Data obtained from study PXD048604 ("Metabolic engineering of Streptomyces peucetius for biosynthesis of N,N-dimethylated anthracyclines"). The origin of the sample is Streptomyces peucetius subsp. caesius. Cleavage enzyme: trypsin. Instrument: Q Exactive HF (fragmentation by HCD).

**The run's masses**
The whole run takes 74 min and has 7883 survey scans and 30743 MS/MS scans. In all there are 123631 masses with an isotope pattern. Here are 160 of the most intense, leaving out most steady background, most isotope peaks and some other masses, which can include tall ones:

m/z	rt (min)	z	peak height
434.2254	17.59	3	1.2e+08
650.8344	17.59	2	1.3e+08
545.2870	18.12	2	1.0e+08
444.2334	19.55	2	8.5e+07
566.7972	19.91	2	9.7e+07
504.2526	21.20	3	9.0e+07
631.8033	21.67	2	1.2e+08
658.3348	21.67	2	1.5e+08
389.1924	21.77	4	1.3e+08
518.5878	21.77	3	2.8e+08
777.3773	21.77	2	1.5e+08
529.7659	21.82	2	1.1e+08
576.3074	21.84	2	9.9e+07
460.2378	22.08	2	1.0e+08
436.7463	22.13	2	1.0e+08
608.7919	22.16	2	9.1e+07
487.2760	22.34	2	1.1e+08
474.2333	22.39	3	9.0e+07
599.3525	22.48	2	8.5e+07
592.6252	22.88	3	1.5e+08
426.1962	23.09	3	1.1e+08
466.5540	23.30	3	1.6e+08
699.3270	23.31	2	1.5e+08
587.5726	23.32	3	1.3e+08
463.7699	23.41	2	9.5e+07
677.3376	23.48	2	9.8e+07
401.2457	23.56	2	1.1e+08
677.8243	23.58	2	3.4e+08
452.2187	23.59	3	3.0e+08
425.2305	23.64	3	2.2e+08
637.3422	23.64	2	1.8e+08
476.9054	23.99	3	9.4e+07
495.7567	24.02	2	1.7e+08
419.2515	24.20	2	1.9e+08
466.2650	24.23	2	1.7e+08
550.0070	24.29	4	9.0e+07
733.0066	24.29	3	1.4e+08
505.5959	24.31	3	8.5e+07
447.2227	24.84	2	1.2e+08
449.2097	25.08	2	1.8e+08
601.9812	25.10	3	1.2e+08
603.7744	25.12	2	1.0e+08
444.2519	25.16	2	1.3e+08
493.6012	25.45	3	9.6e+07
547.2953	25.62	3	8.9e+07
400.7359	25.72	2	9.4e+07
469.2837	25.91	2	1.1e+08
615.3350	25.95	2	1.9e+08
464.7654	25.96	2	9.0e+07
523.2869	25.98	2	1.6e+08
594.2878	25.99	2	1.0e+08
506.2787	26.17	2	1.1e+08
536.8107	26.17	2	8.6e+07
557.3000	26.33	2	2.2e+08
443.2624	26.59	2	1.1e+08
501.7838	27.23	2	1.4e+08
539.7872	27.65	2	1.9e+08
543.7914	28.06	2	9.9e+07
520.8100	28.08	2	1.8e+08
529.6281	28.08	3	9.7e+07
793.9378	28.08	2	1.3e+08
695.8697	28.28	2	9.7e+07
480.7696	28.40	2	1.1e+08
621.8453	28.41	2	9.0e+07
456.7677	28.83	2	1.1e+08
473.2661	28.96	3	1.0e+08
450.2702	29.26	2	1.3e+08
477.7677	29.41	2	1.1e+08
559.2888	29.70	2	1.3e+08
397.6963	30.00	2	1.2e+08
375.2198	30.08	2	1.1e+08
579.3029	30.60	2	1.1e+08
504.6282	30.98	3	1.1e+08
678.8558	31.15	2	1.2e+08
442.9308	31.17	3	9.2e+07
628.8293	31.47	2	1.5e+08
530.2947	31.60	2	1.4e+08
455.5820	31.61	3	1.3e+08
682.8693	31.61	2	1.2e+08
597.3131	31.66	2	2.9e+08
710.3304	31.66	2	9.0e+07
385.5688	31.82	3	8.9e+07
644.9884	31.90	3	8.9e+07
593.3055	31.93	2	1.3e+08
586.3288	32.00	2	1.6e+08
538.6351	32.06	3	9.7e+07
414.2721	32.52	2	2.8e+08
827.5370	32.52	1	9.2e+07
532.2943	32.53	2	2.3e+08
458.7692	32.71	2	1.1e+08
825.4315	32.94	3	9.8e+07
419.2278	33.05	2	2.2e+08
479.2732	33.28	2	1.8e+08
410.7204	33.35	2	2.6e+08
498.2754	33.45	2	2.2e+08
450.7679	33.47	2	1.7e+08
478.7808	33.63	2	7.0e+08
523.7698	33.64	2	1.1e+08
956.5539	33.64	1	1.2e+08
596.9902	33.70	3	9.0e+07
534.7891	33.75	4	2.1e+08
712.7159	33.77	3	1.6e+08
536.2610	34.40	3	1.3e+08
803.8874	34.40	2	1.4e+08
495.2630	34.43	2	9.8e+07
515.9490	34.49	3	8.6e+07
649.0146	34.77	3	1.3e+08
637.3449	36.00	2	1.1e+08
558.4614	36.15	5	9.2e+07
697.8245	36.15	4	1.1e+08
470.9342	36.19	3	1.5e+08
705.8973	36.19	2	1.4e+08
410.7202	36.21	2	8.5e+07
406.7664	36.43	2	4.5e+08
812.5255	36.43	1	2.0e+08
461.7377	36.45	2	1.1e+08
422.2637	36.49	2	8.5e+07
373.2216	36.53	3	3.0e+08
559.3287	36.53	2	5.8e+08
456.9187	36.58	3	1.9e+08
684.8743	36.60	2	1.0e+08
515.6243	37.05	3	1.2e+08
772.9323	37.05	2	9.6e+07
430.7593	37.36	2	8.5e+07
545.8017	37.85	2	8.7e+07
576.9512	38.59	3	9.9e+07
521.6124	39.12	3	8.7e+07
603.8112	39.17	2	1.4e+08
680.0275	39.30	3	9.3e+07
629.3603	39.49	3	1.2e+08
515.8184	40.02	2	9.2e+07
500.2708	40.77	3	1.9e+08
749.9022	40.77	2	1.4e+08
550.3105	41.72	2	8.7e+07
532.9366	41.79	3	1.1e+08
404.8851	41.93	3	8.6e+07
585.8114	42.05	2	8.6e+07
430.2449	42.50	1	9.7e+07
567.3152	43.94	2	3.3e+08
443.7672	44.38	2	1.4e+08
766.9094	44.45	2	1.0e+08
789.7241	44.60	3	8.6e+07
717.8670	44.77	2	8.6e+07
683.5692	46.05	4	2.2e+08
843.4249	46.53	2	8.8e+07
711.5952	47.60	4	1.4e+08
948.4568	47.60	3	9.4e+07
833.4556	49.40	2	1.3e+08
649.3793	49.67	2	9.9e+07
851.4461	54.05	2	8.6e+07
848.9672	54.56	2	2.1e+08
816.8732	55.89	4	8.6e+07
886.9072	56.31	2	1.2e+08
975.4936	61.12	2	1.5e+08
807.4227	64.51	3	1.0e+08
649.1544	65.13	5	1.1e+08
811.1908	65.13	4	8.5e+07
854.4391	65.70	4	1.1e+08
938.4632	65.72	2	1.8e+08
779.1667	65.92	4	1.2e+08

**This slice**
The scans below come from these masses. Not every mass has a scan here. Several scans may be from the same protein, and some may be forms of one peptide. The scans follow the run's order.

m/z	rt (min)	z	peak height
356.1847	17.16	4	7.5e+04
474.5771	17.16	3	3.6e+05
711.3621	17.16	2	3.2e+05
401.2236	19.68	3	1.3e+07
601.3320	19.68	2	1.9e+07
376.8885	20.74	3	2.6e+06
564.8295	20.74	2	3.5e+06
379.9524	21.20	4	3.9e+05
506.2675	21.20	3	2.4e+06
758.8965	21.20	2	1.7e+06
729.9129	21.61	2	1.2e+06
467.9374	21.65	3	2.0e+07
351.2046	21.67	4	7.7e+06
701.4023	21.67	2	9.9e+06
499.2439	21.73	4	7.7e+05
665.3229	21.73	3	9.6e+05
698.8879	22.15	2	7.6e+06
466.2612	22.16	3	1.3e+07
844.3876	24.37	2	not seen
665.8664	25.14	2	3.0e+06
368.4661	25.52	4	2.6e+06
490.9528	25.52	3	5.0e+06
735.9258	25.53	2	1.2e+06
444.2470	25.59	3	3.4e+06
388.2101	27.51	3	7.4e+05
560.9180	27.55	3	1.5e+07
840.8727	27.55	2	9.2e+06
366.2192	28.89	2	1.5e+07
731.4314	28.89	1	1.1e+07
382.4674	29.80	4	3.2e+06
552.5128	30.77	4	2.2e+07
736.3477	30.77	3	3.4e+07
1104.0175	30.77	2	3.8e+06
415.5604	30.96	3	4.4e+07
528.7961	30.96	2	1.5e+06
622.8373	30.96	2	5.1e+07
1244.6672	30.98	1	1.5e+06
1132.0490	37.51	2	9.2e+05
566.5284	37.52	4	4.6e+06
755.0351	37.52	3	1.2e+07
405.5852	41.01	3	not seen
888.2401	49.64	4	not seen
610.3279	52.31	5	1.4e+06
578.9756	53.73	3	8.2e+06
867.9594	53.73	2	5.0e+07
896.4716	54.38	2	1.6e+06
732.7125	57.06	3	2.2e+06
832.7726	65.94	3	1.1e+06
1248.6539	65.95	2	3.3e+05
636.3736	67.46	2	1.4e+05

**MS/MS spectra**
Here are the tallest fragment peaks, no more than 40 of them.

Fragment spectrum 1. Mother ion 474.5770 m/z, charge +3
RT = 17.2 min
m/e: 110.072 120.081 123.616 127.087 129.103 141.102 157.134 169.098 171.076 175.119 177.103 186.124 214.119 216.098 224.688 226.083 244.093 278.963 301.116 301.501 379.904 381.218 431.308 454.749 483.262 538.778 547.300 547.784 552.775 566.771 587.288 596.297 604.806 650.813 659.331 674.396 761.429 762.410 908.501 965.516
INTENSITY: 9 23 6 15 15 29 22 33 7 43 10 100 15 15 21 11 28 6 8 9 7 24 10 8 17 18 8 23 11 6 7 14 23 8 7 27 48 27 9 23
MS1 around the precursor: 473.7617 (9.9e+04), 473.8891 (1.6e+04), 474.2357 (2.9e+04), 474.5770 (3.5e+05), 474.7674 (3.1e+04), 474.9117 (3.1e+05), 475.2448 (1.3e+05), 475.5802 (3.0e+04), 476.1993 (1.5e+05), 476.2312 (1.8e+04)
Putative peptide: NVNEGFSGGEKKR 99%
Source protein: Fe-S cluster assembly ATPase SufC (sufC, A0ABY6I3L4)
Ion assignments:
- 175.119: y1
- 431.308: y3
- 674.396: y6
- 761.429: y7
- 381.218: y7++
- 908.501: y8
- 454.749: y8++
- 965.516: y9
- 483.262: y9++
- 547.784: y10++
- 604.806: y11++
- 214.119: b2
- 538.778: y10-H2O++
- 596.297: y11-NH3++
- 186.124: a2
- 216.098: int. NE-CO
- 226.083: int. NE-H2O
- 244.093: int. NE
- 301.116: int. NEG
- 120.081: imm(F)

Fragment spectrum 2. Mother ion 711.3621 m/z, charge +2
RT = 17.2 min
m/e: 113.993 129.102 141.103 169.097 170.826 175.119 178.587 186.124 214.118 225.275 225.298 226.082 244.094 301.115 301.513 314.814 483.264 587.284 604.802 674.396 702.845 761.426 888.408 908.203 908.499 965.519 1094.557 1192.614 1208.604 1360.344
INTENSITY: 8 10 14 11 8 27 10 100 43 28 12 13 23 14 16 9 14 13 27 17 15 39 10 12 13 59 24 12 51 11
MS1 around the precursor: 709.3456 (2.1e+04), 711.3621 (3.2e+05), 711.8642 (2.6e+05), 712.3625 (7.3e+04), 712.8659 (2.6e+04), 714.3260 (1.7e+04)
The same neutral mass as scan 1, at another charge and at about the same time. The peaks in common include that scan's b2, y1, y6, y7, y8, y9, y9++ and y11++.
Putative peptide: NVNEGFSGGEKKR 99%
Source protein: Fe-S cluster assembly ATPase SufC (sufC, A0ABY6I3L4)
Ion assignments:
- 175.119: y1
- 674.396: y6
- 761.426: y7
- 908.499: y8
- 965.519: y9
- 483.264: y9++
- 1094.557: y10
- 1208.604: y11
- 604.802: y11++
- 214.118: b2
- 186.124: a2
- 702.845: precursor-NH3++
- 226.082: int. NE-H2O
- 244.094: int. NE
- 301.115: int. NEG

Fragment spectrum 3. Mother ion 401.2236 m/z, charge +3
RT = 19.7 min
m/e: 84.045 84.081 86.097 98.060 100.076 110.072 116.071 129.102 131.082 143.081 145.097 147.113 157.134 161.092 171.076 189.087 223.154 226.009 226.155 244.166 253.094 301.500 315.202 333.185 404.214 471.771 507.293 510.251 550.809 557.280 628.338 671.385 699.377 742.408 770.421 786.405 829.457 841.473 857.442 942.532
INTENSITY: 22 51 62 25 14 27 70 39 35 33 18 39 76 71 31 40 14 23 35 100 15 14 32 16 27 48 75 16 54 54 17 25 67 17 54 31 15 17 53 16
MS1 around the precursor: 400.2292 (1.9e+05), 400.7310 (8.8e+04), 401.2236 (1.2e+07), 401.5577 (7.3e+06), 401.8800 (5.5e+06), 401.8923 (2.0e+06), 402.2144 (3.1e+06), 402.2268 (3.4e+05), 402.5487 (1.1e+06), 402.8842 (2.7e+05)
Putative peptide: TSATAIRGEAPK 99%
Source protein: Fe-S cluster assembly ATPase SufC (sufC, A0ABY6I3L4)
Ion assignments:
- 147.113: y1
- 244.166: y2
- 315.202: y3
- 942.532: y9
- 471.771: y9++
- 507.293: y10++
- 550.809: y11++
- 189.087: b2
- 129.102: y1-H2O
- 226.155: y2-H2O
- 171.076: b2-H2O
- 161.092: a2
- 84.045: imm(E-H2O)
- 84.081: imm(K-NH3)
- 86.097: imm(L/I)

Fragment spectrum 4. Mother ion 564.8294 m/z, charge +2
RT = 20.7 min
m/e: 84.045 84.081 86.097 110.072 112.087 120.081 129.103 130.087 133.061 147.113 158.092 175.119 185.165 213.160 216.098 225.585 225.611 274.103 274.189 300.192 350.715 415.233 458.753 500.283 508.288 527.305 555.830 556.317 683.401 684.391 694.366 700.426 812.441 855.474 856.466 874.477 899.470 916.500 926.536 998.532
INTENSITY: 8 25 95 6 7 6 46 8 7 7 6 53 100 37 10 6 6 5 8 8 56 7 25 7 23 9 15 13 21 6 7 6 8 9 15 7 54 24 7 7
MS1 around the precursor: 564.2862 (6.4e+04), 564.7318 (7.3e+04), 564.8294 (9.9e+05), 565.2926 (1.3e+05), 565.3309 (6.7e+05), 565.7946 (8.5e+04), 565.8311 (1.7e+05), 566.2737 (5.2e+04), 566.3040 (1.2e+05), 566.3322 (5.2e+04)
Putative peptide: IVSEGVNRVR 99%
Source protein: Fe-S cluster assembly ATPase SufC (sufC, A0ABY6I3L4)
Ion assignments:
- 175.119: y1
- 274.189: y2
- 700.426: y6
- 350.715: y6++
- 415.233: y7++
- 916.500: y8
- 458.753: y8++
- 508.288: y9++
- 213.160: b2
- 300.192: b3
- 855.474: b8
- 158.092: y1-NH3
- 527.305: y4-NH3
- 683.401: y6-NH3
- 812.441: y7-NH3
- 899.470: y8-NH3
- 998.532: y9-NH3
- 185.165: a2
- 555.830: precursor-H2O++
- 556.317: precursor-NH3++
- 274.103: int. SEG
- 84.045: imm(E-H2O)
- 86.097: imm(L/I)
- 112.087: imm(R-NH3)

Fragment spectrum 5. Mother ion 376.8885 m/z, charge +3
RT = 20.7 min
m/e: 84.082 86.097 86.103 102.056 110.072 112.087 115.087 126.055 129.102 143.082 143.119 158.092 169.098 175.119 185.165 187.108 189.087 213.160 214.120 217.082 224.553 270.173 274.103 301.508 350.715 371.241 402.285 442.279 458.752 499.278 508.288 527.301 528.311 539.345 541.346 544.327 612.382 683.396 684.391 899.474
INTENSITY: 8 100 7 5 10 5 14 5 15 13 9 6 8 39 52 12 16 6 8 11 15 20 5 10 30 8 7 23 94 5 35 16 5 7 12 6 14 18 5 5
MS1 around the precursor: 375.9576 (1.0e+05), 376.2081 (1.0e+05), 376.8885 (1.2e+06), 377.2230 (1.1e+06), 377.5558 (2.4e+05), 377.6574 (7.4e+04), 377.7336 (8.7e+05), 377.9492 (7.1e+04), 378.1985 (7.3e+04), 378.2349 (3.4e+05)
Same neutral mass as scan 4, at another charge and at about the same time. The peaks in common include that scan's b2, y1, y6++, y8++ and y9++.
Putative peptide: IVSEGVNRVR 99%
Source protein: Fe-S cluster assembly ATPase SufC (sufC, A0ABY6I3L4)
Ion assignments:
- 175.119: y1
- 544.327: y4
- 350.715: y6++
- 458.752: y8++
- 508.288: y9++
- 213.160: b2
- 158.092: y1-NH3
- 527.301: y4-NH3
- 683.396: y6-NH3
- 899.474: y8-NH3
- 499.278: y9-H2O++
- 185.165: a2
- 169.098: int. VS-H2O
- 187.108: int. VS
- 189.087: int. SE-CO
- 217.082: int. SE
- 274.103: int. SEG
- 86.097: imm(L/I)
- 102.056: imm(E)
- 112.087: imm(R-NH3)
Probably co-isolated: AAAVPGLR [z=2] - b2 143.082, b3 214.120, y4 442.279, y5 541.346, y6 612.382

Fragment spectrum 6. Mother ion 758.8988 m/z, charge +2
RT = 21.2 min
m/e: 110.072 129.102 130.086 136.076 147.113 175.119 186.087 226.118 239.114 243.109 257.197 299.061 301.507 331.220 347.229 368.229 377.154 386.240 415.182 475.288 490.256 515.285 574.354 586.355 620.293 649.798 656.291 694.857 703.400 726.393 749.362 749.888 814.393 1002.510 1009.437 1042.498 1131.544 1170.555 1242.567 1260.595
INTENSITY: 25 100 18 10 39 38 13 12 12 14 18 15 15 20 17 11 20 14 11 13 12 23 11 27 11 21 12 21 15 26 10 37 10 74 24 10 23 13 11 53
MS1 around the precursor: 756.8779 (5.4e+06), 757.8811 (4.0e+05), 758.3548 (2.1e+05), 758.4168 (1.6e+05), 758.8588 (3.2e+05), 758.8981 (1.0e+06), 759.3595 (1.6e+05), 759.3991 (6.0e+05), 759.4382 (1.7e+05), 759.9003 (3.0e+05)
Putative peptide: KKEEPSDEVQSIK 99%
Ion assignments:
- 147.113: y1
- 347.229: y3
- 475.288: y4
- 574.354: y5
- 703.400: y6
- 1002.510: y9
- 1131.544: y10
- 1260.595: y11
- 257.197: b2
- 386.240: b3
- 515.285: b4
- 814.393: b7
- 1042.498: b9
- 1170.555: b10
- 129.102: y1-H2O
- 130.086: y1-NH3
- 368.229: b3-H2O
- 620.293: b11-H2O++
- 749.888: precursor-H2O++
- 656.291: int. PSDEVQ

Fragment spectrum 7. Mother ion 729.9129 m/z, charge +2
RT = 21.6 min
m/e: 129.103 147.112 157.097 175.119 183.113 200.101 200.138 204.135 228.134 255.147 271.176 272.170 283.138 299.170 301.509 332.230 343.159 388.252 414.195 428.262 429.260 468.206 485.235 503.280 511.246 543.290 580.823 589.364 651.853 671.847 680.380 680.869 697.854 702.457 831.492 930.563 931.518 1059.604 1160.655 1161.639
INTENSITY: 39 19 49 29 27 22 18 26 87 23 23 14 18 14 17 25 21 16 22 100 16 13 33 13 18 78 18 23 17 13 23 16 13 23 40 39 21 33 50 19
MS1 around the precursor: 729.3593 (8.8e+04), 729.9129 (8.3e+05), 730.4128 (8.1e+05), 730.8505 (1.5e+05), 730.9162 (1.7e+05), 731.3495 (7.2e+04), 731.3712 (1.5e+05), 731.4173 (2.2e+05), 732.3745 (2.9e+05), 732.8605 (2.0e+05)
Putative peptide: VGAATEVELKEK(cam)K 70%
Source protein: Chaperonin GroEL (groL, A0ABY6IDB0), if the peptide is right
Ion assignments:
- 147.112: y1
- 332.230: y2
- 589.364: y4
- 702.457: y5
- 831.492: y6
- 930.563: y7
- 1059.604: y8
- 1160.655: y9
- 580.823: y9++
- 680.380: y12++
- 157.097: b2
- 228.134: b3
- 299.170: b4
- 511.246: b6-H2O
- 129.103: a2
- 200.138: a3
- 271.176: a4
- 200.101: int. GAA

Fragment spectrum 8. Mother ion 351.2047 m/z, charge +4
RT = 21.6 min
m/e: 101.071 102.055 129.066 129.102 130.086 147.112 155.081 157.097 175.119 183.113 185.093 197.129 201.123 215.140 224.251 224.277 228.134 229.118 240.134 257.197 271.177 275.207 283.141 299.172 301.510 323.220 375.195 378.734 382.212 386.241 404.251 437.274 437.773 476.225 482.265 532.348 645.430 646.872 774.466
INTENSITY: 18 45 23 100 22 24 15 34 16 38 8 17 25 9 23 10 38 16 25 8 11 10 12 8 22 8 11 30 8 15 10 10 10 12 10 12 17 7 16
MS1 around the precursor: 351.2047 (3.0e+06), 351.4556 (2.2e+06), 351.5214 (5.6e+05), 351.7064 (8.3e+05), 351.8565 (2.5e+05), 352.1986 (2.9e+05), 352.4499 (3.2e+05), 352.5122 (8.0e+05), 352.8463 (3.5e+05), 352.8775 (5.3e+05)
Putative peptide: VGAATEVELKEKK 99%
Source protein: Chaperonin GroEL (groL, A0ABY6IDB0)
Ion assignments:
- 147.112: y1
- 275.207: y2
- 404.251: y3
- 532.348: y4
- 645.430: y5
- 323.220: y5++
- 774.466: y6
- 437.274: y7++
- 157.097: b2
- 228.134: b3
- 299.172: b4
- 130.086: y1-NH3
- 257.197: y2-H2O
- 386.241: y3-H2O
- 378.734: y6-H2O++
- 382.212: b5-H2O
- 129.102: a2
- 271.177: a4
- 101.071: int. GA-CO
- 129.066: int. GA
- 201.123: int. EV-CO
- 229.118: int. EV
- 102.055: imm(E)
- 437.773: y7++ M+1

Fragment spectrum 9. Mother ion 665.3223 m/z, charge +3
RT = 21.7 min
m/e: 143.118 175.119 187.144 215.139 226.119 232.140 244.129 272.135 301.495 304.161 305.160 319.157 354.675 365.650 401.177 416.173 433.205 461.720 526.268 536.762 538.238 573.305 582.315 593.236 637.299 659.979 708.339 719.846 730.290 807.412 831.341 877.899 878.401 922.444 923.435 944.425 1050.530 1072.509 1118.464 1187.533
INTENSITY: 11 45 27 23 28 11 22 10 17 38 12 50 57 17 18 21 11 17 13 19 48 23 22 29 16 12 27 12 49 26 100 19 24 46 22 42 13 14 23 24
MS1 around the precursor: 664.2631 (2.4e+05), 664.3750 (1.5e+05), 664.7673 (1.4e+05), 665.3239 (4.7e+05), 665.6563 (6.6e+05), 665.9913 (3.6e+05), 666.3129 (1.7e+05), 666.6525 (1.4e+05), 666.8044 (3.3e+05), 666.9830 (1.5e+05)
Putative peptide: RDEHVAVDKITHC(cam)EER 99%
Ion assignments:
- 175.119: y1
- 304.161: y2
- 433.205: y3
- 593.236: y4
- 730.290: y5
- 365.650: y5++
- 831.341: y6
- 416.173: y6++
- 944.425: y7
- 1072.509: y8
- 536.762: y8++
- 1187.533: y9
- 272.135: b2
- 401.177: b3
- 538.238: b4
- 637.299: b5
- 319.157: b5++
- 708.339: b6
- 354.675: b6++
- 807.412: b7
- 922.444: b8
- 461.720: b8++
- 1050.530: b9
- 582.315: b10++
- 719.846: y12-H2O++
- 573.305: b10-H2O++
- 187.144: int. IT-CO
- 215.139: int. IT
- 244.129: int. DK

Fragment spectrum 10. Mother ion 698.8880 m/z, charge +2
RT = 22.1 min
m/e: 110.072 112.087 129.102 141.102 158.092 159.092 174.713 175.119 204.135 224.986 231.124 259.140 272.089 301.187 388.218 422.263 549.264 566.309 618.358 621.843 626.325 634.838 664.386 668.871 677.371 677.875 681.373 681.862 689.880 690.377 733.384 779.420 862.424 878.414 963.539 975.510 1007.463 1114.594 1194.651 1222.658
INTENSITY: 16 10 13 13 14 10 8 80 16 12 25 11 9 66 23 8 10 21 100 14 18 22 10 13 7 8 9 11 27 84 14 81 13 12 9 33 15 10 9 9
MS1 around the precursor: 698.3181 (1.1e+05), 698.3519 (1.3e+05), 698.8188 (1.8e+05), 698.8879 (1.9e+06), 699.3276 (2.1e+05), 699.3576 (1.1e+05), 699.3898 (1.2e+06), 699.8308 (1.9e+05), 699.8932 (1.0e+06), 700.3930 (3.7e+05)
Putative peptide: KHRLEDAISATR 99%
Source protein: Chaperonin GroEL (groL, A0ABY6IDB0)
Ion assignments:
- 175.119: y1
- 618.358: y6
- 733.384: y7
- 862.424: y8
- 975.510: y9
- 566.309: y10++
- 634.838: y11++
- 422.263: b3
- 664.386: b5
- 779.420: b6
- 963.539: b8
- 1222.658: b11
- 158.092: y1-NH3
- 259.140: y2-NH3
- 1114.594: y10-NH3
- 626.325: y11-NH3++
- 1194.651: a11
- 689.880: precursor-H2O++
- 690.377: precursor-NH3++
- 110.072: imm(H)
- 112.087: imm(R-NH3)

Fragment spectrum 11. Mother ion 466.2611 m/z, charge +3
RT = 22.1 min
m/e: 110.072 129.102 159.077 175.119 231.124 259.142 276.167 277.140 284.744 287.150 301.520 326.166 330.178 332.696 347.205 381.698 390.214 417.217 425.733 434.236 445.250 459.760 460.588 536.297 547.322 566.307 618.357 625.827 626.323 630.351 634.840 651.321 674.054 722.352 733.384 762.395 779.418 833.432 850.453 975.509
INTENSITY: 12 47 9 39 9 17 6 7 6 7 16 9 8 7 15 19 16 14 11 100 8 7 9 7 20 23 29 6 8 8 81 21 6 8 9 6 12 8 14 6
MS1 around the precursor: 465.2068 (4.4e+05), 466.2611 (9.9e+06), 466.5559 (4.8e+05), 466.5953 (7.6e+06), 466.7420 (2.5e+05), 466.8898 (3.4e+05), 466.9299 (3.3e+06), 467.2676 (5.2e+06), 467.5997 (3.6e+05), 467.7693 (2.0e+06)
Same neutral mass as scan 10, in a different charge state and at about the same time. Recurring here: that scan's b6, y1, y6, y7, y9, y10++ and y11++.
Putative peptide: KHRLEDAISATR 99%
Source protein: Chaperonin GroEL (groL, A0ABY6IDB0)
Ion assignments:
- 175.119: y1
- 276.167: y2
- 347.205: y3
- 434.236: y4
- 547.322: y5
- 618.357: y6
- 733.384: y7
- 975.509: y9
- 566.307: y10++
- 634.840: y11++
- 332.696: b5++
- 779.418: b6
- 390.214: b6++
- 850.453: b7
- 425.733: b7++
- 259.142: y2-NH3
- 330.178: y3-NH3
- 625.827: y11-H2O++
- 626.323: y11-NH3++
- 762.395: b6-NH3
- 381.698: b6-NH3++
- 833.432: b7-NH3
- 460.588: precursor-NH3+++
- 159.077: int. SA
- 536.297: int. HRLE
- 110.072: imm(H)

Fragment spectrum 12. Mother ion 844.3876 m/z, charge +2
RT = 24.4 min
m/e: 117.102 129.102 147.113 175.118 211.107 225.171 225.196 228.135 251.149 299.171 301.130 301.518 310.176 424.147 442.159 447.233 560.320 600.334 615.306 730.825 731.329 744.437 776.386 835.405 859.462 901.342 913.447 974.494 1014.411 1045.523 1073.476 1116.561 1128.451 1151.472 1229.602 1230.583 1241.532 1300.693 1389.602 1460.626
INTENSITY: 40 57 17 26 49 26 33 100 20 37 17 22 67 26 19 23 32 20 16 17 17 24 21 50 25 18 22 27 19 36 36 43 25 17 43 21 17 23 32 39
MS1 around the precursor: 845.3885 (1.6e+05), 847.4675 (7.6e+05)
Putative peptide: VQAC(cam)GVC(cam)HTDLHYK 99%
Source protein: S-(Hydroxymethyl)mycothiol dehydrogenase (OGH68_07095, A0ABY6I2P6)
Ion assignments:
- 147.113: y1
- 310.176: y2
- 447.233: y3
- 560.320: y4
- 776.386: y6
- 913.447: y7
- 1073.476: y8
- 1389.602: y11
- 1460.626: y12
- 730.825: y12++
- 228.135: b2
- 299.171: b3
- 1128.451: b10
- 1241.532: b11
- 129.102: y1-H2O
- 211.107: b2-NH3
- 251.149: int. LH
- 301.130: int. HY
- 731.329: y12++ M+1

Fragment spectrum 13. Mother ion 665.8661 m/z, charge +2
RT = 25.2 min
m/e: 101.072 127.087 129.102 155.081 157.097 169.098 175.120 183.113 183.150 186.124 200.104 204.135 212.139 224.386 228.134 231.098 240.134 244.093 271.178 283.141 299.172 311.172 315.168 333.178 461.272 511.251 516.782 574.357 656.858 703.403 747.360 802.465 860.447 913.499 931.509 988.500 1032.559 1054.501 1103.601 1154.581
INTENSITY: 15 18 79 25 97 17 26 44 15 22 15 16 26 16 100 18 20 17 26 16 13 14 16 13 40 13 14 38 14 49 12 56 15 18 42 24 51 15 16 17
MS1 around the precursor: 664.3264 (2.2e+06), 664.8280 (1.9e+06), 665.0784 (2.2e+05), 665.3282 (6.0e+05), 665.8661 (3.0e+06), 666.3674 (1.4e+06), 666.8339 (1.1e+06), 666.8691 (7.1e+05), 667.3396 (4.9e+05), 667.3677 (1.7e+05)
Against scan 8, the neutral mass is about 71.07 Da lighter. Recurring here: scan 8's b2, b3 and b4. Moved by the same mass: that scan's y2 to 204.135 (y1 here), y3 to 333.178 (y2 here), y4 to 461.272 (y3 here), y5 to 574.357 (y4 here), y6 to 703.403 (y5 here).
Putative peptide: VGAATEVELKEK(cam) 65% or VGAATEVELKE(cam)K 10%
The site of the modification is ambiguous.
Source protein: Chaperonin GroEL (groL, A0ABY6IDB0), if the peptide is right
Ion assignments (first sequence):
- 204.135: y1
- 333.178: y2
- 461.272: y3
- 574.357: y4
- 703.403: y5
- 802.465: y6
- 931.509: y7
- 1032.559: y8
- 516.782: y8++
- 1103.601: y9
- 157.097: b2
- 228.134: b3
- 299.172: b4
- 186.124: y1-H2O
- 315.168: y2-H2O
- 913.499: y7-H2O
- 511.251: b6-H2O
- 129.102: a2
- 271.178: a4
- 656.858: precursor-H2O++
- 200.104: int. GAA
- 231.098: int. TE

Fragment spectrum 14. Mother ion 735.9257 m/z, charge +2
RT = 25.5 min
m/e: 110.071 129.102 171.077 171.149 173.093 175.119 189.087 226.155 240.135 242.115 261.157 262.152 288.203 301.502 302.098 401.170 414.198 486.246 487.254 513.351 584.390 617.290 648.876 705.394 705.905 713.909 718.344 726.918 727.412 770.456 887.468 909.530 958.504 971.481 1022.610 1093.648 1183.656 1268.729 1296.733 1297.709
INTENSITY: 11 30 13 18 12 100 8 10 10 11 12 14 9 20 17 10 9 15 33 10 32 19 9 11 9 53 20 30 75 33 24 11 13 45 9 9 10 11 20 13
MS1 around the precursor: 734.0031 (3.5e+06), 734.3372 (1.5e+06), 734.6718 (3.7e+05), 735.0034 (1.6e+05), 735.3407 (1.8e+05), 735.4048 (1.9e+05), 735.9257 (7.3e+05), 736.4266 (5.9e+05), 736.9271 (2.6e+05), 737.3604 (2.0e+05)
Relative to scan 3, the neutral mass is about 269.19 Da heavier. The peaks in common include that scan's b2. Shifted by that mass: that scan's y2 to 513.351 (y4 here), y3 to 584.390 (y5 here).
Putative peptide: TSATAIRGEAPKLR 90%
Source protein: Fe-S cluster assembly ATPase SufC (sufC, A0ABY6I3L4)
Ion assignments:
- 175.119: y1
- 288.203: y2
- 513.351: y4
- 584.390: y5
- 770.456: y7
- 189.087: b2
- 887.468: b9
- 958.504: b10
- 1183.656: b12
- 1296.733: b13
- 648.876: b13++
- 909.530: y8-NH3
- 1022.610: y9-NH3
- 1093.648: y10-NH3
- 171.077: b2-H2O
- 242.115: b3-H2O
- 414.198: b5-H2O
- 726.918: precursor-H2O++
- 727.412: precursor-NH3++
- 173.093: int. AT
- 226.155: int. PK

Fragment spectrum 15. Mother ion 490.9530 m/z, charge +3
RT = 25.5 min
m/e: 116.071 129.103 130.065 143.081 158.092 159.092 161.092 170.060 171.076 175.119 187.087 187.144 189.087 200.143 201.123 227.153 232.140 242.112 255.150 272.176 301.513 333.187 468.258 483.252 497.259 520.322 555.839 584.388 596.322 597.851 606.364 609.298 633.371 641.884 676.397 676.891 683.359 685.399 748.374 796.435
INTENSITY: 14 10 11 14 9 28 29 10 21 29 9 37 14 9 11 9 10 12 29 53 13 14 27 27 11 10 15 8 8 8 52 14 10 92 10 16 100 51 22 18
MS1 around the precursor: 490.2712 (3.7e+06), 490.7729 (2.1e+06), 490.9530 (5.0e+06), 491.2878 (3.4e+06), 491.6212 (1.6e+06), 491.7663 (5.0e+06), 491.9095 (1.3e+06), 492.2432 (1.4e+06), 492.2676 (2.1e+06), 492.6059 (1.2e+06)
Same neutral mass as scan 14, in a different charge state and at about the same time. Shared peaks include scan 14's b2, y1 and y5.
Putative peptide: TSATAIRGEAPKLR 99%
Source protein: Fe-S cluster assembly ATPase SufC (sufC, A0ABY6I3L4)
Ion assignments:
- 175.119: y1
- 584.388: y5
- 520.322: y9++
- 555.839: y10++
- 606.364: y11++
- 641.884: y12++
- 685.399: y13++
- 189.087: b2
- 158.092: y1-NH3
- 597.851: y11-NH3++
- 633.371: y12-NH3++
- 676.397: y13-H2O++
- 676.891: y13-NH3++
- 171.076: b2-H2O
- 242.112: b3-H2O
- 161.092: a2

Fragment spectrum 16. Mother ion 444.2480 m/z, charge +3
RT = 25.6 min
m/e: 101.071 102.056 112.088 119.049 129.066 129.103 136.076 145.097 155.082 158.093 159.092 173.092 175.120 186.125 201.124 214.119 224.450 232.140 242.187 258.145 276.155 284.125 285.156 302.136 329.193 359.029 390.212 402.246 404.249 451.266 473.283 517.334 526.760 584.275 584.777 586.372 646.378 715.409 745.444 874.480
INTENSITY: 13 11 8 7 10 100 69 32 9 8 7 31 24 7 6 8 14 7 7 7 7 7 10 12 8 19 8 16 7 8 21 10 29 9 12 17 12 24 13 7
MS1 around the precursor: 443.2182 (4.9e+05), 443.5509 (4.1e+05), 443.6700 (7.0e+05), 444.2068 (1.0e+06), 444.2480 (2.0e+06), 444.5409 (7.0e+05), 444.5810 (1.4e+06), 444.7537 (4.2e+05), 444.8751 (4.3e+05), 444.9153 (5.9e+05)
Putative peptide: (cam)-VGAATEVELKEK 70%
Source protein: Chaperonin GroEL (groL, A0ABY6IDB0), if the peptide is right
Ion assignments:
- 276.155: y2
- 404.249: y3
- 517.334: y4
- 646.378: y5
- 745.444: y6
- 874.480: y7
- 214.119: b2
- 285.156: b3
- 258.145: y2-H2O
- 129.103: a1
- 186.125: a2
- 284.125: int. ATE-H2O
- 302.136: int. ATE
- 102.056: imm(E)

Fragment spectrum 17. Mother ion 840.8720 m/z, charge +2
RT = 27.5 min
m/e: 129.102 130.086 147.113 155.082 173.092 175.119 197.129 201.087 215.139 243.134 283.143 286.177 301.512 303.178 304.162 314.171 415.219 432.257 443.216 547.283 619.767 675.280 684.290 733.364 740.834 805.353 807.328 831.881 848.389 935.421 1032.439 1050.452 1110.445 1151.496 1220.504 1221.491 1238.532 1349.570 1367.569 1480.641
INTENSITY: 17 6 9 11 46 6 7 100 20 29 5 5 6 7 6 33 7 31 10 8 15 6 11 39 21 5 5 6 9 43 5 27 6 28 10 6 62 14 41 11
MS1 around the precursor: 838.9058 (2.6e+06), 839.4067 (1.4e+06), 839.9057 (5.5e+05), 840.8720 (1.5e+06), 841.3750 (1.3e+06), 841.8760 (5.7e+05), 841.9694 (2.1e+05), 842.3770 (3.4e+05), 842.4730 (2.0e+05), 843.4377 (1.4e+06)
Putative peptide: AEIESTDSDWDREK 99%
Source protein: Chaperonin GroEL (groL, A0ABY6IDB0)
Ion assignments:
- 147.113: y1
- 432.257: y3
- 547.283: y4
- 733.364: y5
- 848.389: y6
- 935.421: y7
- 1050.452: y8
- 1151.496: y9
- 1238.532: y10
- 619.767: y10++
- 1367.569: y11
- 684.290: y11++
- 740.834: y12++
- 805.353: y13++
- 201.087: b2
- 314.171: b3
- 443.216: b4
- 129.102: y1-H2O
- 130.086: y1-NH3
- 1032.439: y8-H2O
- 1349.570: y11-H2O
- 675.280: y11-H2O++
- 173.092: a2
- 286.177: a3
- 415.219: a4
- 215.139: int. EI-CO
- 243.134: int. EI

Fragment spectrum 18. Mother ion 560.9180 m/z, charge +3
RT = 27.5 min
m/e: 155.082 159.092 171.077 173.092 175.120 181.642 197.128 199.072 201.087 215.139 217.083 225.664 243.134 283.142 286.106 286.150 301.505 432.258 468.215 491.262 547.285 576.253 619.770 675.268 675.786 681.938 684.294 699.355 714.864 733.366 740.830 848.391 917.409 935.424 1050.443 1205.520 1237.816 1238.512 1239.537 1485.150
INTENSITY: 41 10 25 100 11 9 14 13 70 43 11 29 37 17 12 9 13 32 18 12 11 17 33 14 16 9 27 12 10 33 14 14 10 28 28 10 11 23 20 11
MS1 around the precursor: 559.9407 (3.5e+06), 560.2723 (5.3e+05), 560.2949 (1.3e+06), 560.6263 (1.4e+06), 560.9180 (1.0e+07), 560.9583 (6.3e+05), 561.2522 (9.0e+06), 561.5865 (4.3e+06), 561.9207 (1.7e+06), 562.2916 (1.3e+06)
The same neutral mass as scan 17, in a different charge state and at about the same time. The peaks in common include scan 17's y4, y5, y6, y7, y8, y10++, y11++ and y12++.
Putative peptide: AEIESTDSDWDREK 99%
Source protein: Chaperonin GroEL (groL, A0ABY6IDB0)
Ion assignments:
- 432.258: y3
- 547.285: y4
- 733.366: y5
- 848.391: y6
- 935.424: y7
- 468.215: y7++
- 1050.443: y8
- 576.253: y9++
- 619.770: y10++
- 684.294: y11++
- 740.830: y12++
- 201.087: b2
- 917.409: y7-H2O
- 675.786: y11-NH3++
- 173.092: a2
- 199.072: int. ES-H2O
- 215.139: int. EI-CO
- 217.083: int. ES
- 243.134: int. EI
- 286.150: int. RE
- 159.092: imm(W)

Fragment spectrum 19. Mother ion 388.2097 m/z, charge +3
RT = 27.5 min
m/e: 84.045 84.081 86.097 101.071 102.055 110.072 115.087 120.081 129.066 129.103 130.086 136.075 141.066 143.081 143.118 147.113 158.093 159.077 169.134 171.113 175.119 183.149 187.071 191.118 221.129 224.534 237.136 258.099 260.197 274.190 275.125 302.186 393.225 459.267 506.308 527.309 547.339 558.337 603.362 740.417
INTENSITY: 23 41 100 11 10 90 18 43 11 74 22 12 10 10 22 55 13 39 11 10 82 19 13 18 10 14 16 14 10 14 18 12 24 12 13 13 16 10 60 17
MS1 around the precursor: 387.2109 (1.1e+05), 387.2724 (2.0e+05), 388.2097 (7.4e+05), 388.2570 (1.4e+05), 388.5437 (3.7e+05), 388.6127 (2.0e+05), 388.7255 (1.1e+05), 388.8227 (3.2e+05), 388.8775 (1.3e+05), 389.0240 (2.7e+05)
Putative peptide: DAVHHPLFAR 99%
Source protein: Class I SAM-dependent methyltransferase (OGH68_04810, A0ABY6IH95)
Ion assignments:
- 175.119: y1
- 393.225: y3
- 506.308: y4
- 603.362: y5
- 302.186: y5++
- 740.417: y6
- 187.071: b2
- 158.093: y1-NH3
- 159.077: a2
- 143.118: int. AV-CO
- 171.113: int. AV
- 237.136: int. VH
- 275.125: int. HH
- 86.097: imm(L/I)
- 110.072: imm(H)
- 120.081: imm(F)

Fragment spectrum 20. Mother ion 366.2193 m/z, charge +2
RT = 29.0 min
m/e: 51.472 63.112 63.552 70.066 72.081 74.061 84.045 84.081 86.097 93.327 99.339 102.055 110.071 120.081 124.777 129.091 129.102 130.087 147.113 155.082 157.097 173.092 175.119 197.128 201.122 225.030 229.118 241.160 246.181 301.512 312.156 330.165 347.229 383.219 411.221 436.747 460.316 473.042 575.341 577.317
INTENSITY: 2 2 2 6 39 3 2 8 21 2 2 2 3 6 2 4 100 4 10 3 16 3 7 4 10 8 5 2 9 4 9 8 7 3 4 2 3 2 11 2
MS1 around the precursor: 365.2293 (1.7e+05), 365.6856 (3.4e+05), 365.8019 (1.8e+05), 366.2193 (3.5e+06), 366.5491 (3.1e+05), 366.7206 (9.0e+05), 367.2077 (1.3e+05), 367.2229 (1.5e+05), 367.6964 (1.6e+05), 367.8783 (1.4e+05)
Putative peptide: GVDLTVK 99%
Source protein: Fe-S cluster assembly ATPase SufC (sufC, A0ABY6I3L4)
Ion assignments:
- 147.113: y1
- 246.181: y2
- 347.229: y3
- 460.316: y4
- 575.341: y5
- 157.097: b2
- 130.087: y1-NH3
- 129.102: a2
- 201.122: int. TV
- 229.118: int. DL
- 312.156: int. DLT-H2O
- 330.165: int. DLT
- 72.081: imm(V)
- 74.061: imm(T)
- 84.081: imm(K-NH3)
- 86.097: imm(L/I)

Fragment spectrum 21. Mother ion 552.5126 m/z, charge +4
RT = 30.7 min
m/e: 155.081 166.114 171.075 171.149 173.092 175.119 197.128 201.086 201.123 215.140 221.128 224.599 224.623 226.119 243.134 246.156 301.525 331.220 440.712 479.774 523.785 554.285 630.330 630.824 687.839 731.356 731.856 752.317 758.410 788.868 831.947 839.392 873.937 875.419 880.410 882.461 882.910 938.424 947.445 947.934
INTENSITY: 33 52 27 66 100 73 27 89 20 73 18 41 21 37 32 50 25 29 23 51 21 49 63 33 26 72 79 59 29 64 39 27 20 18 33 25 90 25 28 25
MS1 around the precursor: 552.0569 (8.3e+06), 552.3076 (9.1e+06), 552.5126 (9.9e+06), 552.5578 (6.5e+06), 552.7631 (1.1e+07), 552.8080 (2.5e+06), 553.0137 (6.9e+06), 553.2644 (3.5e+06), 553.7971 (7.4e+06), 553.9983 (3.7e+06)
Against scan 18, this peptide measures about 526.29 Da heavier. The peaks in common include that scan's b2. Shifted by that mass, divided by the ion's charge: that scan's y7++ to 731.356 (y11++ here), y9++ to 839.392 (y13++ here), y10++ to 882.910 (y14++ here).
Putative peptide: AEIESTDSDWDREKLQER 99%
Source protein: Chaperonin GroEL (groL, A0ABY6IDB0)
Ion assignments:
- 175.119: y1
- 479.774: y7++
- 630.330: y9++
- 687.839: y10++
- 731.356: y11++
- 788.868: y12++
- 839.392: y13++
- 882.910: y14++
- 201.086: b2
- 938.424: y15-H2O++
- 173.092: a2
- 215.140: int. EI-CO
- 243.134: int. EI
- 731.856: y11++ M+1

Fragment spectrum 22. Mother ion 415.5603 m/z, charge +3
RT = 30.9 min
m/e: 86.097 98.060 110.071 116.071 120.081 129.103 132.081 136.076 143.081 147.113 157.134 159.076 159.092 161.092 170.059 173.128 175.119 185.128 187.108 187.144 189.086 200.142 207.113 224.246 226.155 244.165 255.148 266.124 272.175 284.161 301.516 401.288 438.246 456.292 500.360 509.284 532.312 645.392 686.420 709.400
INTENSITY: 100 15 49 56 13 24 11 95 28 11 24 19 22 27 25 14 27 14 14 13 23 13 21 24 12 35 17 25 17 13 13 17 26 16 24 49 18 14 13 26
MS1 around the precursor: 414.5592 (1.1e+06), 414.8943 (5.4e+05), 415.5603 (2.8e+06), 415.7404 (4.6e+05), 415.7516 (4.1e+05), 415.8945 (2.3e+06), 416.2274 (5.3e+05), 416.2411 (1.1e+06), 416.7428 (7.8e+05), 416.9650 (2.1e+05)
Putative peptide: STLAYSLAGHPK 99%
Source protein: Fe-S cluster assembly ATPase SufC (sufC, A0ABY6I3L4)
Ion assignments:
- 147.113: y1
- 244.165: y2
- 438.246: y4
- 509.284: y5
- 255.148: y5++
- 709.400: y7
- 189.086: b2
- 129.103: y1-H2O
- 226.155: y2-H2O
- 284.161: b3-H2O
- 161.092: a2
- 157.134: int. LA-CO
- 185.128: int. LA
- 266.124: int. AGH
- 86.097: imm(L/I)
- 110.071: imm(H)
- 136.076: imm(Y)

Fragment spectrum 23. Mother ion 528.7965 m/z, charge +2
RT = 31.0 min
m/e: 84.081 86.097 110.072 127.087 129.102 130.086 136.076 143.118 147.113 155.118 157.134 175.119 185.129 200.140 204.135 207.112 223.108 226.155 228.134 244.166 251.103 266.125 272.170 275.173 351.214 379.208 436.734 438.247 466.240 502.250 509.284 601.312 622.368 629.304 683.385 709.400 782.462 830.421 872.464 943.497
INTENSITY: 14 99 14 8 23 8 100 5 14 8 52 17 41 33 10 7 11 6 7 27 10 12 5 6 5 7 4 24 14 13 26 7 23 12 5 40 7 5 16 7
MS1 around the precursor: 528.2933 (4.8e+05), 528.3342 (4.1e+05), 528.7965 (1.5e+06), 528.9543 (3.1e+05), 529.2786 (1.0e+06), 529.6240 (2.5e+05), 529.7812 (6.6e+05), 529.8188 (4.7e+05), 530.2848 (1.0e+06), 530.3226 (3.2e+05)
Against scan 22, this peptide measures about 188.08 Da lighter. The two peak together, so the shorter may have broken off the longer in the ion source. Shared peaks include that scan's y1, y2, y4, y5 and y7.
Putative peptide: LAYSLAGHPK 99%
Source protein: Fe-S cluster assembly ATPase SufC (sufC, A0ABY6I3L4)
Ion assignments:
- 147.113: y1
- 244.166: y2
- 438.247: y4
- 509.284: y5
- 622.368: y6
- 709.400: y7
- 872.464: y8
- 436.734: y8++
- 943.497: y9
- 185.129: b2
- 129.102: y1-H2O
- 130.086: y1-NH3
- 226.155: y2-H2O
- 157.134: a2
- 223.108: int. YS-CO
- 251.103: int. YS
- 266.125: int. AGH
- 379.208: int. LAGH
- 84.081: imm(K-NH3)
- 86.097: imm(L/I)
- 110.072: imm(H)
- 136.076: imm(Y)

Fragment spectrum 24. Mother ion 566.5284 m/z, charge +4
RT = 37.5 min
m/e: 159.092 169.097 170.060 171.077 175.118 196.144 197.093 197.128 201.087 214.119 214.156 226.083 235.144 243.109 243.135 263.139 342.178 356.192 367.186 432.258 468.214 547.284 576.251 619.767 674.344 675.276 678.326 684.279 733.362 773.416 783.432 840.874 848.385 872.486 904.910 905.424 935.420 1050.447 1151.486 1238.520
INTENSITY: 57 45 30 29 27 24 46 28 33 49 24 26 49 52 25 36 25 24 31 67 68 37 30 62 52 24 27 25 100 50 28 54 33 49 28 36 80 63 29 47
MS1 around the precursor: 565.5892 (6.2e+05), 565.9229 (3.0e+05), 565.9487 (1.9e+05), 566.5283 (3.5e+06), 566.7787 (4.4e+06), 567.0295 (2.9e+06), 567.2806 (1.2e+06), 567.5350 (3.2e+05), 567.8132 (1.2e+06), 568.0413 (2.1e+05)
Compared with scan 18, the neutral mass is about 582.35 Da heavier. Shared peaks include scan 18's y5, y6, y7, y7++, y8, y9++, y10++ and y11++. Moved by the same mass: that scan's b2 to 783.432 (b7 here).
Putative peptide: VNQIKAEIESTDSDWDREK 99%
Source protein: Chaperonin GroEL (groL, A0ABY6IDB0)
Ion assignments:
- 432.258: y3
- 547.284: y4
- 733.362: y5
- 367.186: y5++
- 848.385: y6
- 935.420: y7
- 468.214: y7++
- 1050.447: y8
- 1151.486: y9
- 576.251: y9++
- 1238.520: y10
- 619.767: y10++
- 684.279: y11++
- 840.874: y14++
- 904.910: y15++
- 214.119: b2
- 342.178: b3
- 783.432: b7
- 675.276: y11-H2O++
- 197.093: b2-NH3
- 201.087: int. AE
- 243.109: int. NQ
- 243.135: int. EI
- 356.192: int. NQI
- 159.092: imm(W)

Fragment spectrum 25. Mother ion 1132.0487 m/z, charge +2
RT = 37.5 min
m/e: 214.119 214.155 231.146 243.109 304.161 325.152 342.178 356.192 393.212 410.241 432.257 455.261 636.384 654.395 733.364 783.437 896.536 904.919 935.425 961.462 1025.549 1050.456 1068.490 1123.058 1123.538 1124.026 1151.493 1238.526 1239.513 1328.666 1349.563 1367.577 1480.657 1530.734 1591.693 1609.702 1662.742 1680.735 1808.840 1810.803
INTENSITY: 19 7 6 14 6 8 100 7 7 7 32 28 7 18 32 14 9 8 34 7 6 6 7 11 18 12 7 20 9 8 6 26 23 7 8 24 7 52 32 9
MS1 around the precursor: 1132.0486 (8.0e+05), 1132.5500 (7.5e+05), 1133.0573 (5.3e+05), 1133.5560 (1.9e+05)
Same neutral mass as scan 24, at another charge and at about the same time. Shared peaks include that scan's b7, y3, y5, y7, y8, y9, y10 and y15++.
Putative peptide: VNQIKAEIESTDSDWDREK 99%
Source protein: Chaperonin GroEL (groL, A0ABY6IDB0)
Ion assignments:
- 432.257: y3
- 733.364: y5
- 935.425: y7
- 1050.456: y8
- 1151.493: y9
- 1238.526: y10
- 1367.577: y11
- 1480.657: y12
- 1609.702: y13
- 1680.735: y14
- 1808.840: y15
- 904.919: y15++
- 961.462: y16++
- 214.119: b2
- 342.178: b3
- 455.261: b4
- 654.395: b6
- 783.437: b7
- 1328.666: b12
- 1530.734: b14
- 1349.563: y11-H2O
- 1591.693: y13-H2O
- 1662.742: y14-H2O
- 325.152: b3-NH3
- 636.384: b6-H2O
- 1123.538: precursor-NH3++
- 243.109: int. NQ
- 356.192: int. NQI

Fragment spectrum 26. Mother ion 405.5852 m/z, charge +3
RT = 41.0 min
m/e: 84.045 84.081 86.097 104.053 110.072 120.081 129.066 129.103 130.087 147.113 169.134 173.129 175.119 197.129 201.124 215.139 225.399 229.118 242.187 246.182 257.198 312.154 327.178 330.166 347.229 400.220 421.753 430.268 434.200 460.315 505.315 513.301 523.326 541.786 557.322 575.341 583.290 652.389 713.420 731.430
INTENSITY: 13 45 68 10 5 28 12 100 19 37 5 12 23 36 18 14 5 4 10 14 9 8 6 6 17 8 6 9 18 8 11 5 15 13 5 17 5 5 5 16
Relative to scan 20, this peptide measures about 483.31 Da heavier. Shared peaks include scan 20's y1, y2, y3, y4 and y5.
Putative peptide: EILKGVDLTVK 99%
Source protein: Fe-S cluster assembly ATPase SufC (sufC, A0ABY6I3L4)
Ion assignments:
- 147.113: y1
- 246.182: y2
- 347.229: y3
- 460.315: y4
- 575.341: y5
- 731.430: y7
- 430.268: y8++
- 129.103: y1-H2O
- 130.087: y1-NH3
- 713.420: y7-H2O
- 421.753: y8-NH3++
- 523.326: b5-H2O
- 215.139: a2
- 312.154: int. DLT-H2O
- 330.166: int. DLT
- 400.220: int. KGVD
- 84.045: imm(E-H2O)
- 84.081: imm(K-NH3)
- 86.097: imm(L/I)

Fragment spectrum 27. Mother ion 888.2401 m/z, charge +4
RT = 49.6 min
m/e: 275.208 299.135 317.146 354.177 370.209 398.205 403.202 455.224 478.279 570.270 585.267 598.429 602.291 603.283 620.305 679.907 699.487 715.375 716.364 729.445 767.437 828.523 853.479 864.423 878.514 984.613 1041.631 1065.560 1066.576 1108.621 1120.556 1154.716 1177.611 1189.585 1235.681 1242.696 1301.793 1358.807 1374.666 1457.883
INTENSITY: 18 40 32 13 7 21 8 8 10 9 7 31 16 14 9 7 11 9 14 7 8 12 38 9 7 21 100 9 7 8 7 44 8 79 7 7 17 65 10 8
Putative peptide: PQQVQGVIAPGRNEPVRVETITIPDPGPGEAVVK isolated at M+2 30%
Source protein: S-(Hydroxymethyl)mycothiol dehydrogenase (OGH68_07095, A0ABY6I2P6), if the peptide is right
Ion assignments:
- 853.479: y9
- 1065.560: y11
- 354.177: b3
- 370.209: y8-NH3++
- 620.305: b6-H2O

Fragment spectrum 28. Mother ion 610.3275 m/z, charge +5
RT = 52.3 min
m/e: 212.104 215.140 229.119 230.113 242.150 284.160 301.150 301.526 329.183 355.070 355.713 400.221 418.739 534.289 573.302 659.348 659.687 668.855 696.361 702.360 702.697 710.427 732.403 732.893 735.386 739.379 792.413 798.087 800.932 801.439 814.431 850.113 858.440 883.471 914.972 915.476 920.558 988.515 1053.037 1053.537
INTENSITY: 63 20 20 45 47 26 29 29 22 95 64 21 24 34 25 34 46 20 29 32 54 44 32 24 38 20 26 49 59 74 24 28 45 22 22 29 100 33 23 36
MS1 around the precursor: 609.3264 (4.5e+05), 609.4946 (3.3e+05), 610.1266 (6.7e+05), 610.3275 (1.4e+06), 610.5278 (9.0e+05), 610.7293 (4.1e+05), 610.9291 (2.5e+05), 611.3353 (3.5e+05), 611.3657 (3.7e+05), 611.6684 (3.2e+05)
Putative peptide: ASAAVVGVSTVEFLDHKDGVVEYGTALRR isolated at M+1 90%
Ion assignments:
- 418.739: y7++
- 732.403: y13++
- 800.932: y14++
- 534.289: y14+++
- 858.440: y15++
- 914.972: y16++
- 988.515: y17++
- 659.348: y17+++
- 1053.037: y18++
- 702.360: y18+++
- 735.386: y19+++
- 798.087: y21+++
- 850.113: y23+++
- 230.113: b3
- 301.150: b4
- 400.221: b5
- 792.413: b16++
- 212.104: b3-H2O
- 1053.537: b12-H2O
- 229.119: int. VE
- 242.150: int. AAV
- 329.183: int. SAAV
- 659.687: y17+++ M+1
- 702.697: y18+++ M+1
- 801.439: y14++ M+1
- 915.476: y16++ M+1

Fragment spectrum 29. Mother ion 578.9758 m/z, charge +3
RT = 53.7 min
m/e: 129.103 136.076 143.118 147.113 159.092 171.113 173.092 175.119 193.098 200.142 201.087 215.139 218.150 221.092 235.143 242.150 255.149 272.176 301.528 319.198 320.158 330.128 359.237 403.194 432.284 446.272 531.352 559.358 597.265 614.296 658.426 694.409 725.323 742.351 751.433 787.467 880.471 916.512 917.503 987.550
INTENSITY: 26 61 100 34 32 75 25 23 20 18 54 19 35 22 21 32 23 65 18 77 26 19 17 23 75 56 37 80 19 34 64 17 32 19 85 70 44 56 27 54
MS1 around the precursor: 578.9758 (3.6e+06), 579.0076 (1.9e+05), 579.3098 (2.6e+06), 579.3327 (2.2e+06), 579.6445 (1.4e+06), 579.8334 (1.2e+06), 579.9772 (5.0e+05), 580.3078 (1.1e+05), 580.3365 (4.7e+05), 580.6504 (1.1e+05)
Putative peptide: WIAENAGLEGYVITAK 99%
Source protein: Chaperonin GroEL (groL, A0ABY6IDB0)
Ion assignments:
- 147.113: y1
- 218.150: y2
- 319.198: y3
- 432.284: y4
- 531.352: y5
- 694.409: y6
- 751.433: y7
- 880.471: y8
- 614.296: b5
- 742.351: b7
- 129.103: y1-H2O
- 597.265: b5-NH3
- 725.323: b7-NH3
- 272.176: a2
- 143.118: int. GL-CO
- 171.113: int. GL
- 173.092: int. TA
- 193.098: int. GY-CO
- 201.087: int. AE
- 215.139: int. IT
- 221.092: int. GY
- 242.150: int. AGL
- 320.158: int. GYV
- 136.076: imm(Y)
- 159.092: imm(W)

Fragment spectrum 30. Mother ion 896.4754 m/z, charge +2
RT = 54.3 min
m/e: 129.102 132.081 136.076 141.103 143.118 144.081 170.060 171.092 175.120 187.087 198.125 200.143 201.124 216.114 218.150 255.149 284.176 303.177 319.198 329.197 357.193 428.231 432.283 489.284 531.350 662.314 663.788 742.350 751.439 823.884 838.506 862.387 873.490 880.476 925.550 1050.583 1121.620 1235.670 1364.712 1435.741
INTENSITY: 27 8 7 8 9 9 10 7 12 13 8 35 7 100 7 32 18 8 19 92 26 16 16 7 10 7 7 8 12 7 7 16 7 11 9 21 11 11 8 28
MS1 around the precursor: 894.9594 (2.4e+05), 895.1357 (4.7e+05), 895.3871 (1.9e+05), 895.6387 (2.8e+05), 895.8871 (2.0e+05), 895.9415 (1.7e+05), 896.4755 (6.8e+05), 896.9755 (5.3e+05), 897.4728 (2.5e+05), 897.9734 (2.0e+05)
Putative peptide: not identified

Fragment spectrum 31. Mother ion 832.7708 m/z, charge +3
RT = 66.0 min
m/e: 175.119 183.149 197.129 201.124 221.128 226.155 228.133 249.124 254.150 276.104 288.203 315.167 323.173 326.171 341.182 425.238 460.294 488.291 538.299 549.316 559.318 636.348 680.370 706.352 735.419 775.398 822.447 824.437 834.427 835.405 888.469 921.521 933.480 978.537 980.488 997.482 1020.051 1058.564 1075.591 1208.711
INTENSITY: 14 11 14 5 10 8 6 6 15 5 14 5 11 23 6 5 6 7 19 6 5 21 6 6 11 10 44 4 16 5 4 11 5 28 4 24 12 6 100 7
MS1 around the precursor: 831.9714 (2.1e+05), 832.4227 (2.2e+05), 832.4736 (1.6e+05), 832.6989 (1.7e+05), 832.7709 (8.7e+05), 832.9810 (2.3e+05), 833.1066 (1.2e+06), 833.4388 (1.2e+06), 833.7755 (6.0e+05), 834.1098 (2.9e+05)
Putative peptide: AGVFLAM(ox)QYPVEVPGVSVSNFLR 99%
Source protein: Fe-S cluster assembly ATPase SufC (sufC, A0ABY6I3L4)
Ion assignments:
- 175.119: y1
- 288.203: y2
- 549.316: y4
- 636.348: y5
- 735.419: y6
- 822.447: y7
- 921.521: y8
- 978.537: y9
- 1075.591: y10
- 538.299: y10++
- 228.133: b3
- 488.291: b5
- 559.318: b6
- 706.352: b7
- 834.427: b8
- 997.482: b9
- 1058.564: y10-NH3
- 933.480: b9-CH4SO
- 460.294: a5
- 197.129: int. PV
- 254.150: int. VPG
- 276.104: int. M(ox)Q
- 326.171: int. PVE
- 341.182: int. PGVS
- 425.238: int. PVEV

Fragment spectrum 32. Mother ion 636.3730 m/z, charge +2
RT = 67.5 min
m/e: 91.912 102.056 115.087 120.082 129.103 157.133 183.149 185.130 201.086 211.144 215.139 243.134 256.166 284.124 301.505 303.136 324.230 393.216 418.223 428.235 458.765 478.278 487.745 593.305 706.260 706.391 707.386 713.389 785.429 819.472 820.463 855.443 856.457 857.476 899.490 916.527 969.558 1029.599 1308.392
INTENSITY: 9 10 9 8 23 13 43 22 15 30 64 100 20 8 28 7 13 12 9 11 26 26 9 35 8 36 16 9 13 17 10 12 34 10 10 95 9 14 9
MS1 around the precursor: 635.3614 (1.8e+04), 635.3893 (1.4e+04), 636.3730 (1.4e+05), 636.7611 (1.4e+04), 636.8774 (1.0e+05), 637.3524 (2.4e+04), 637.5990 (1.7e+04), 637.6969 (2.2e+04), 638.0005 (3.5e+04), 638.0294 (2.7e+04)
Putative peptide: LELPLLDVFGR 99%
Source protein: S-(Hydroxymethyl)mycothiol dehydrogenase (OGH68_07095, A0ABY6I2P6)
Ion assignments:
- 478.278: y4
- 593.305: y5
- 706.391: y6
- 819.472: y7
- 916.527: y8
- 458.765: y8++
- 243.134: b2
- 215.139: a2
- 183.149: int. LP-CO
- 211.144: int. LP
- 324.230: int. LPL
- 102.056: imm(E)
- 120.082: imm(F)

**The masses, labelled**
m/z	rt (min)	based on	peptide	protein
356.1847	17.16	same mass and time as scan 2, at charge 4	NVNEGFSGGEKKR	sufC
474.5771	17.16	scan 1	NVNEGFSGGEKKR	sufC
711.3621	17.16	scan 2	NVNEGFSGGEKKR	sufC
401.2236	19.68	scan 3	TSATAIRGEAPK	sufC
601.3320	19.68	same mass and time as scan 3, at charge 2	TSATAIRGEAPK	sufC
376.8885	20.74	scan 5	IVSEGVNRVR	sufC
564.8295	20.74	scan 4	IVSEGVNRVR	sufC
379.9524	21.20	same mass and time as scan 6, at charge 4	KKEEPSDEVQSIK	-
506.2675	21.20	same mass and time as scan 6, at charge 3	KKEEPSDEVQSIK	-
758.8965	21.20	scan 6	KKEEPSDEVQSIK	-
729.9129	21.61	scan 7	VGAATEVELKEK(cam)K (uncertain)	groL, if the peptide is right
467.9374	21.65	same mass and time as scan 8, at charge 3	VGAATEVELKEKK	groL
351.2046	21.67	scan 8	VGAATEVELKEKK	groL
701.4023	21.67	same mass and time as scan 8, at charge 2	VGAATEVELKEKK	groL
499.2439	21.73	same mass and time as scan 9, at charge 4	RDEHVAVDKITHC(cam)EER	-
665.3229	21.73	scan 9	RDEHVAVDKITHC(cam)EER	-
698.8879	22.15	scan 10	KHRLEDAISATR	groL
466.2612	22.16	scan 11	KHRLEDAISATR	groL
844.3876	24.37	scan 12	VQAC(cam)GVC(cam)HTDLHYK	S-(Hydroxymethyl)mycothiol dehydrogenase (A0ABY6I2P6)
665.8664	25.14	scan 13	VGAATEVELKEK(cam) (uncertain)	groL, if the peptide is right
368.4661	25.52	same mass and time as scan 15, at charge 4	TSATAIRGEAPKLR	sufC
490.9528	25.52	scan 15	TSATAIRGEAPKLR	sufC
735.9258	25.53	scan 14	TSATAIRGEAPKLR	sufC
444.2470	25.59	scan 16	(cam)-VGAATEVELKEK (uncertain)	groL, if the peptide is right
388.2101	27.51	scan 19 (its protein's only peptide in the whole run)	DAVHHPLFAR	Class I SAM-dependent methyltransferase (A0ABY6IH95) (rests on one peptide)
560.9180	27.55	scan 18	AEIESTDSDWDREK	groL
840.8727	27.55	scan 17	AEIESTDSDWDREK	groL
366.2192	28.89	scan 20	GVDLTVK	sufC
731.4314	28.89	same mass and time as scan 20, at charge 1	GVDLTVK	sufC
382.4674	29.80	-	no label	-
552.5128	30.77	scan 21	AEIESTDSDWDREKLQER	groL
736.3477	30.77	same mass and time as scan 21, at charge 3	AEIESTDSDWDREKLQER	groL
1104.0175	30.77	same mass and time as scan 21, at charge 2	AEIESTDSDWDREKLQER	groL
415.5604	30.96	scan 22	STLAYSLAGHPK	sufC
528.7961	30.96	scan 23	LAYSLAGHPK	sufC
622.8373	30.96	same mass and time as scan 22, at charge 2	STLAYSLAGHPK	sufC
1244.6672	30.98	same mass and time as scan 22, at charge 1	STLAYSLAGHPK	sufC
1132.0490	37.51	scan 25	VNQIKAEIESTDSDWDREK	groL
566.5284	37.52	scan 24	VNQIKAEIESTDSDWDREK	groL
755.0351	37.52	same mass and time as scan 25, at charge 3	VNQIKAEIESTDSDWDREK	groL
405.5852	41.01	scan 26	EILKGVDLTVK	sufC
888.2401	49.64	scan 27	PQQVQGVIAPGRNEPVRVETITIPDPGPGEAVVK isolated at M+2 (only a guess)	S-(Hydroxymethyl)mycothiol dehydrogenase (A0ABY6I2P6), if the peptide is right
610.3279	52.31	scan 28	ASAAVVGVSTVEFLDHKDGVVEYGTALRR isolated at M+1	-
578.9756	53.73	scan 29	WIAENAGLEGYVITAK	groL
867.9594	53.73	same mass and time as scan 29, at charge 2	WIAENAGLEGYVITAK	groL
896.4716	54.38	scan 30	no label	-
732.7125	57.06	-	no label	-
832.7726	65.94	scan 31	AGVFLAM(ox)QYPVEVPGVSVSNFLR	sufC
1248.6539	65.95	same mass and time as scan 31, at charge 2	AGVFLAM(ox)QYPVEVPGVSVSNFLR	sufC
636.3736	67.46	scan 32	LELPLLDVFGR	S-(Hydroxymethyl)mycothiol dehydrogenase (A0ABY6I2P6)

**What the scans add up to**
- Scans 1, 2, 3, 4, 5, 14, 15, 20, 22, 23, 26 and 31: 9 peptides of Fe-S cluster assembly ATPase SufC (sufC, A0ABY6I3L4). These scans cover residues 21-31, 47-58, 84-120, 143-155 and 185-194 of its 254 residues.
- Scans 8, 10, 11, 17, 18, 21, 24, 25 and 29: 6 peptides of Chaperonin GroEL (groL, A0ABY6IDB0). These scans cover residues 346-368, 381-404 and 453-468 of its 542 residues. Scans 7, 13 and 16 may belong here too.
- Scans 12 and 32: 2 peptides of S-(Hydroxymethyl)mycothiol dehydrogenase (OGH68_07095, A0ABY6I2P6). These scans cover residues 36-49 and 288-298 of its 362 residues. Scan 27 may belong here too.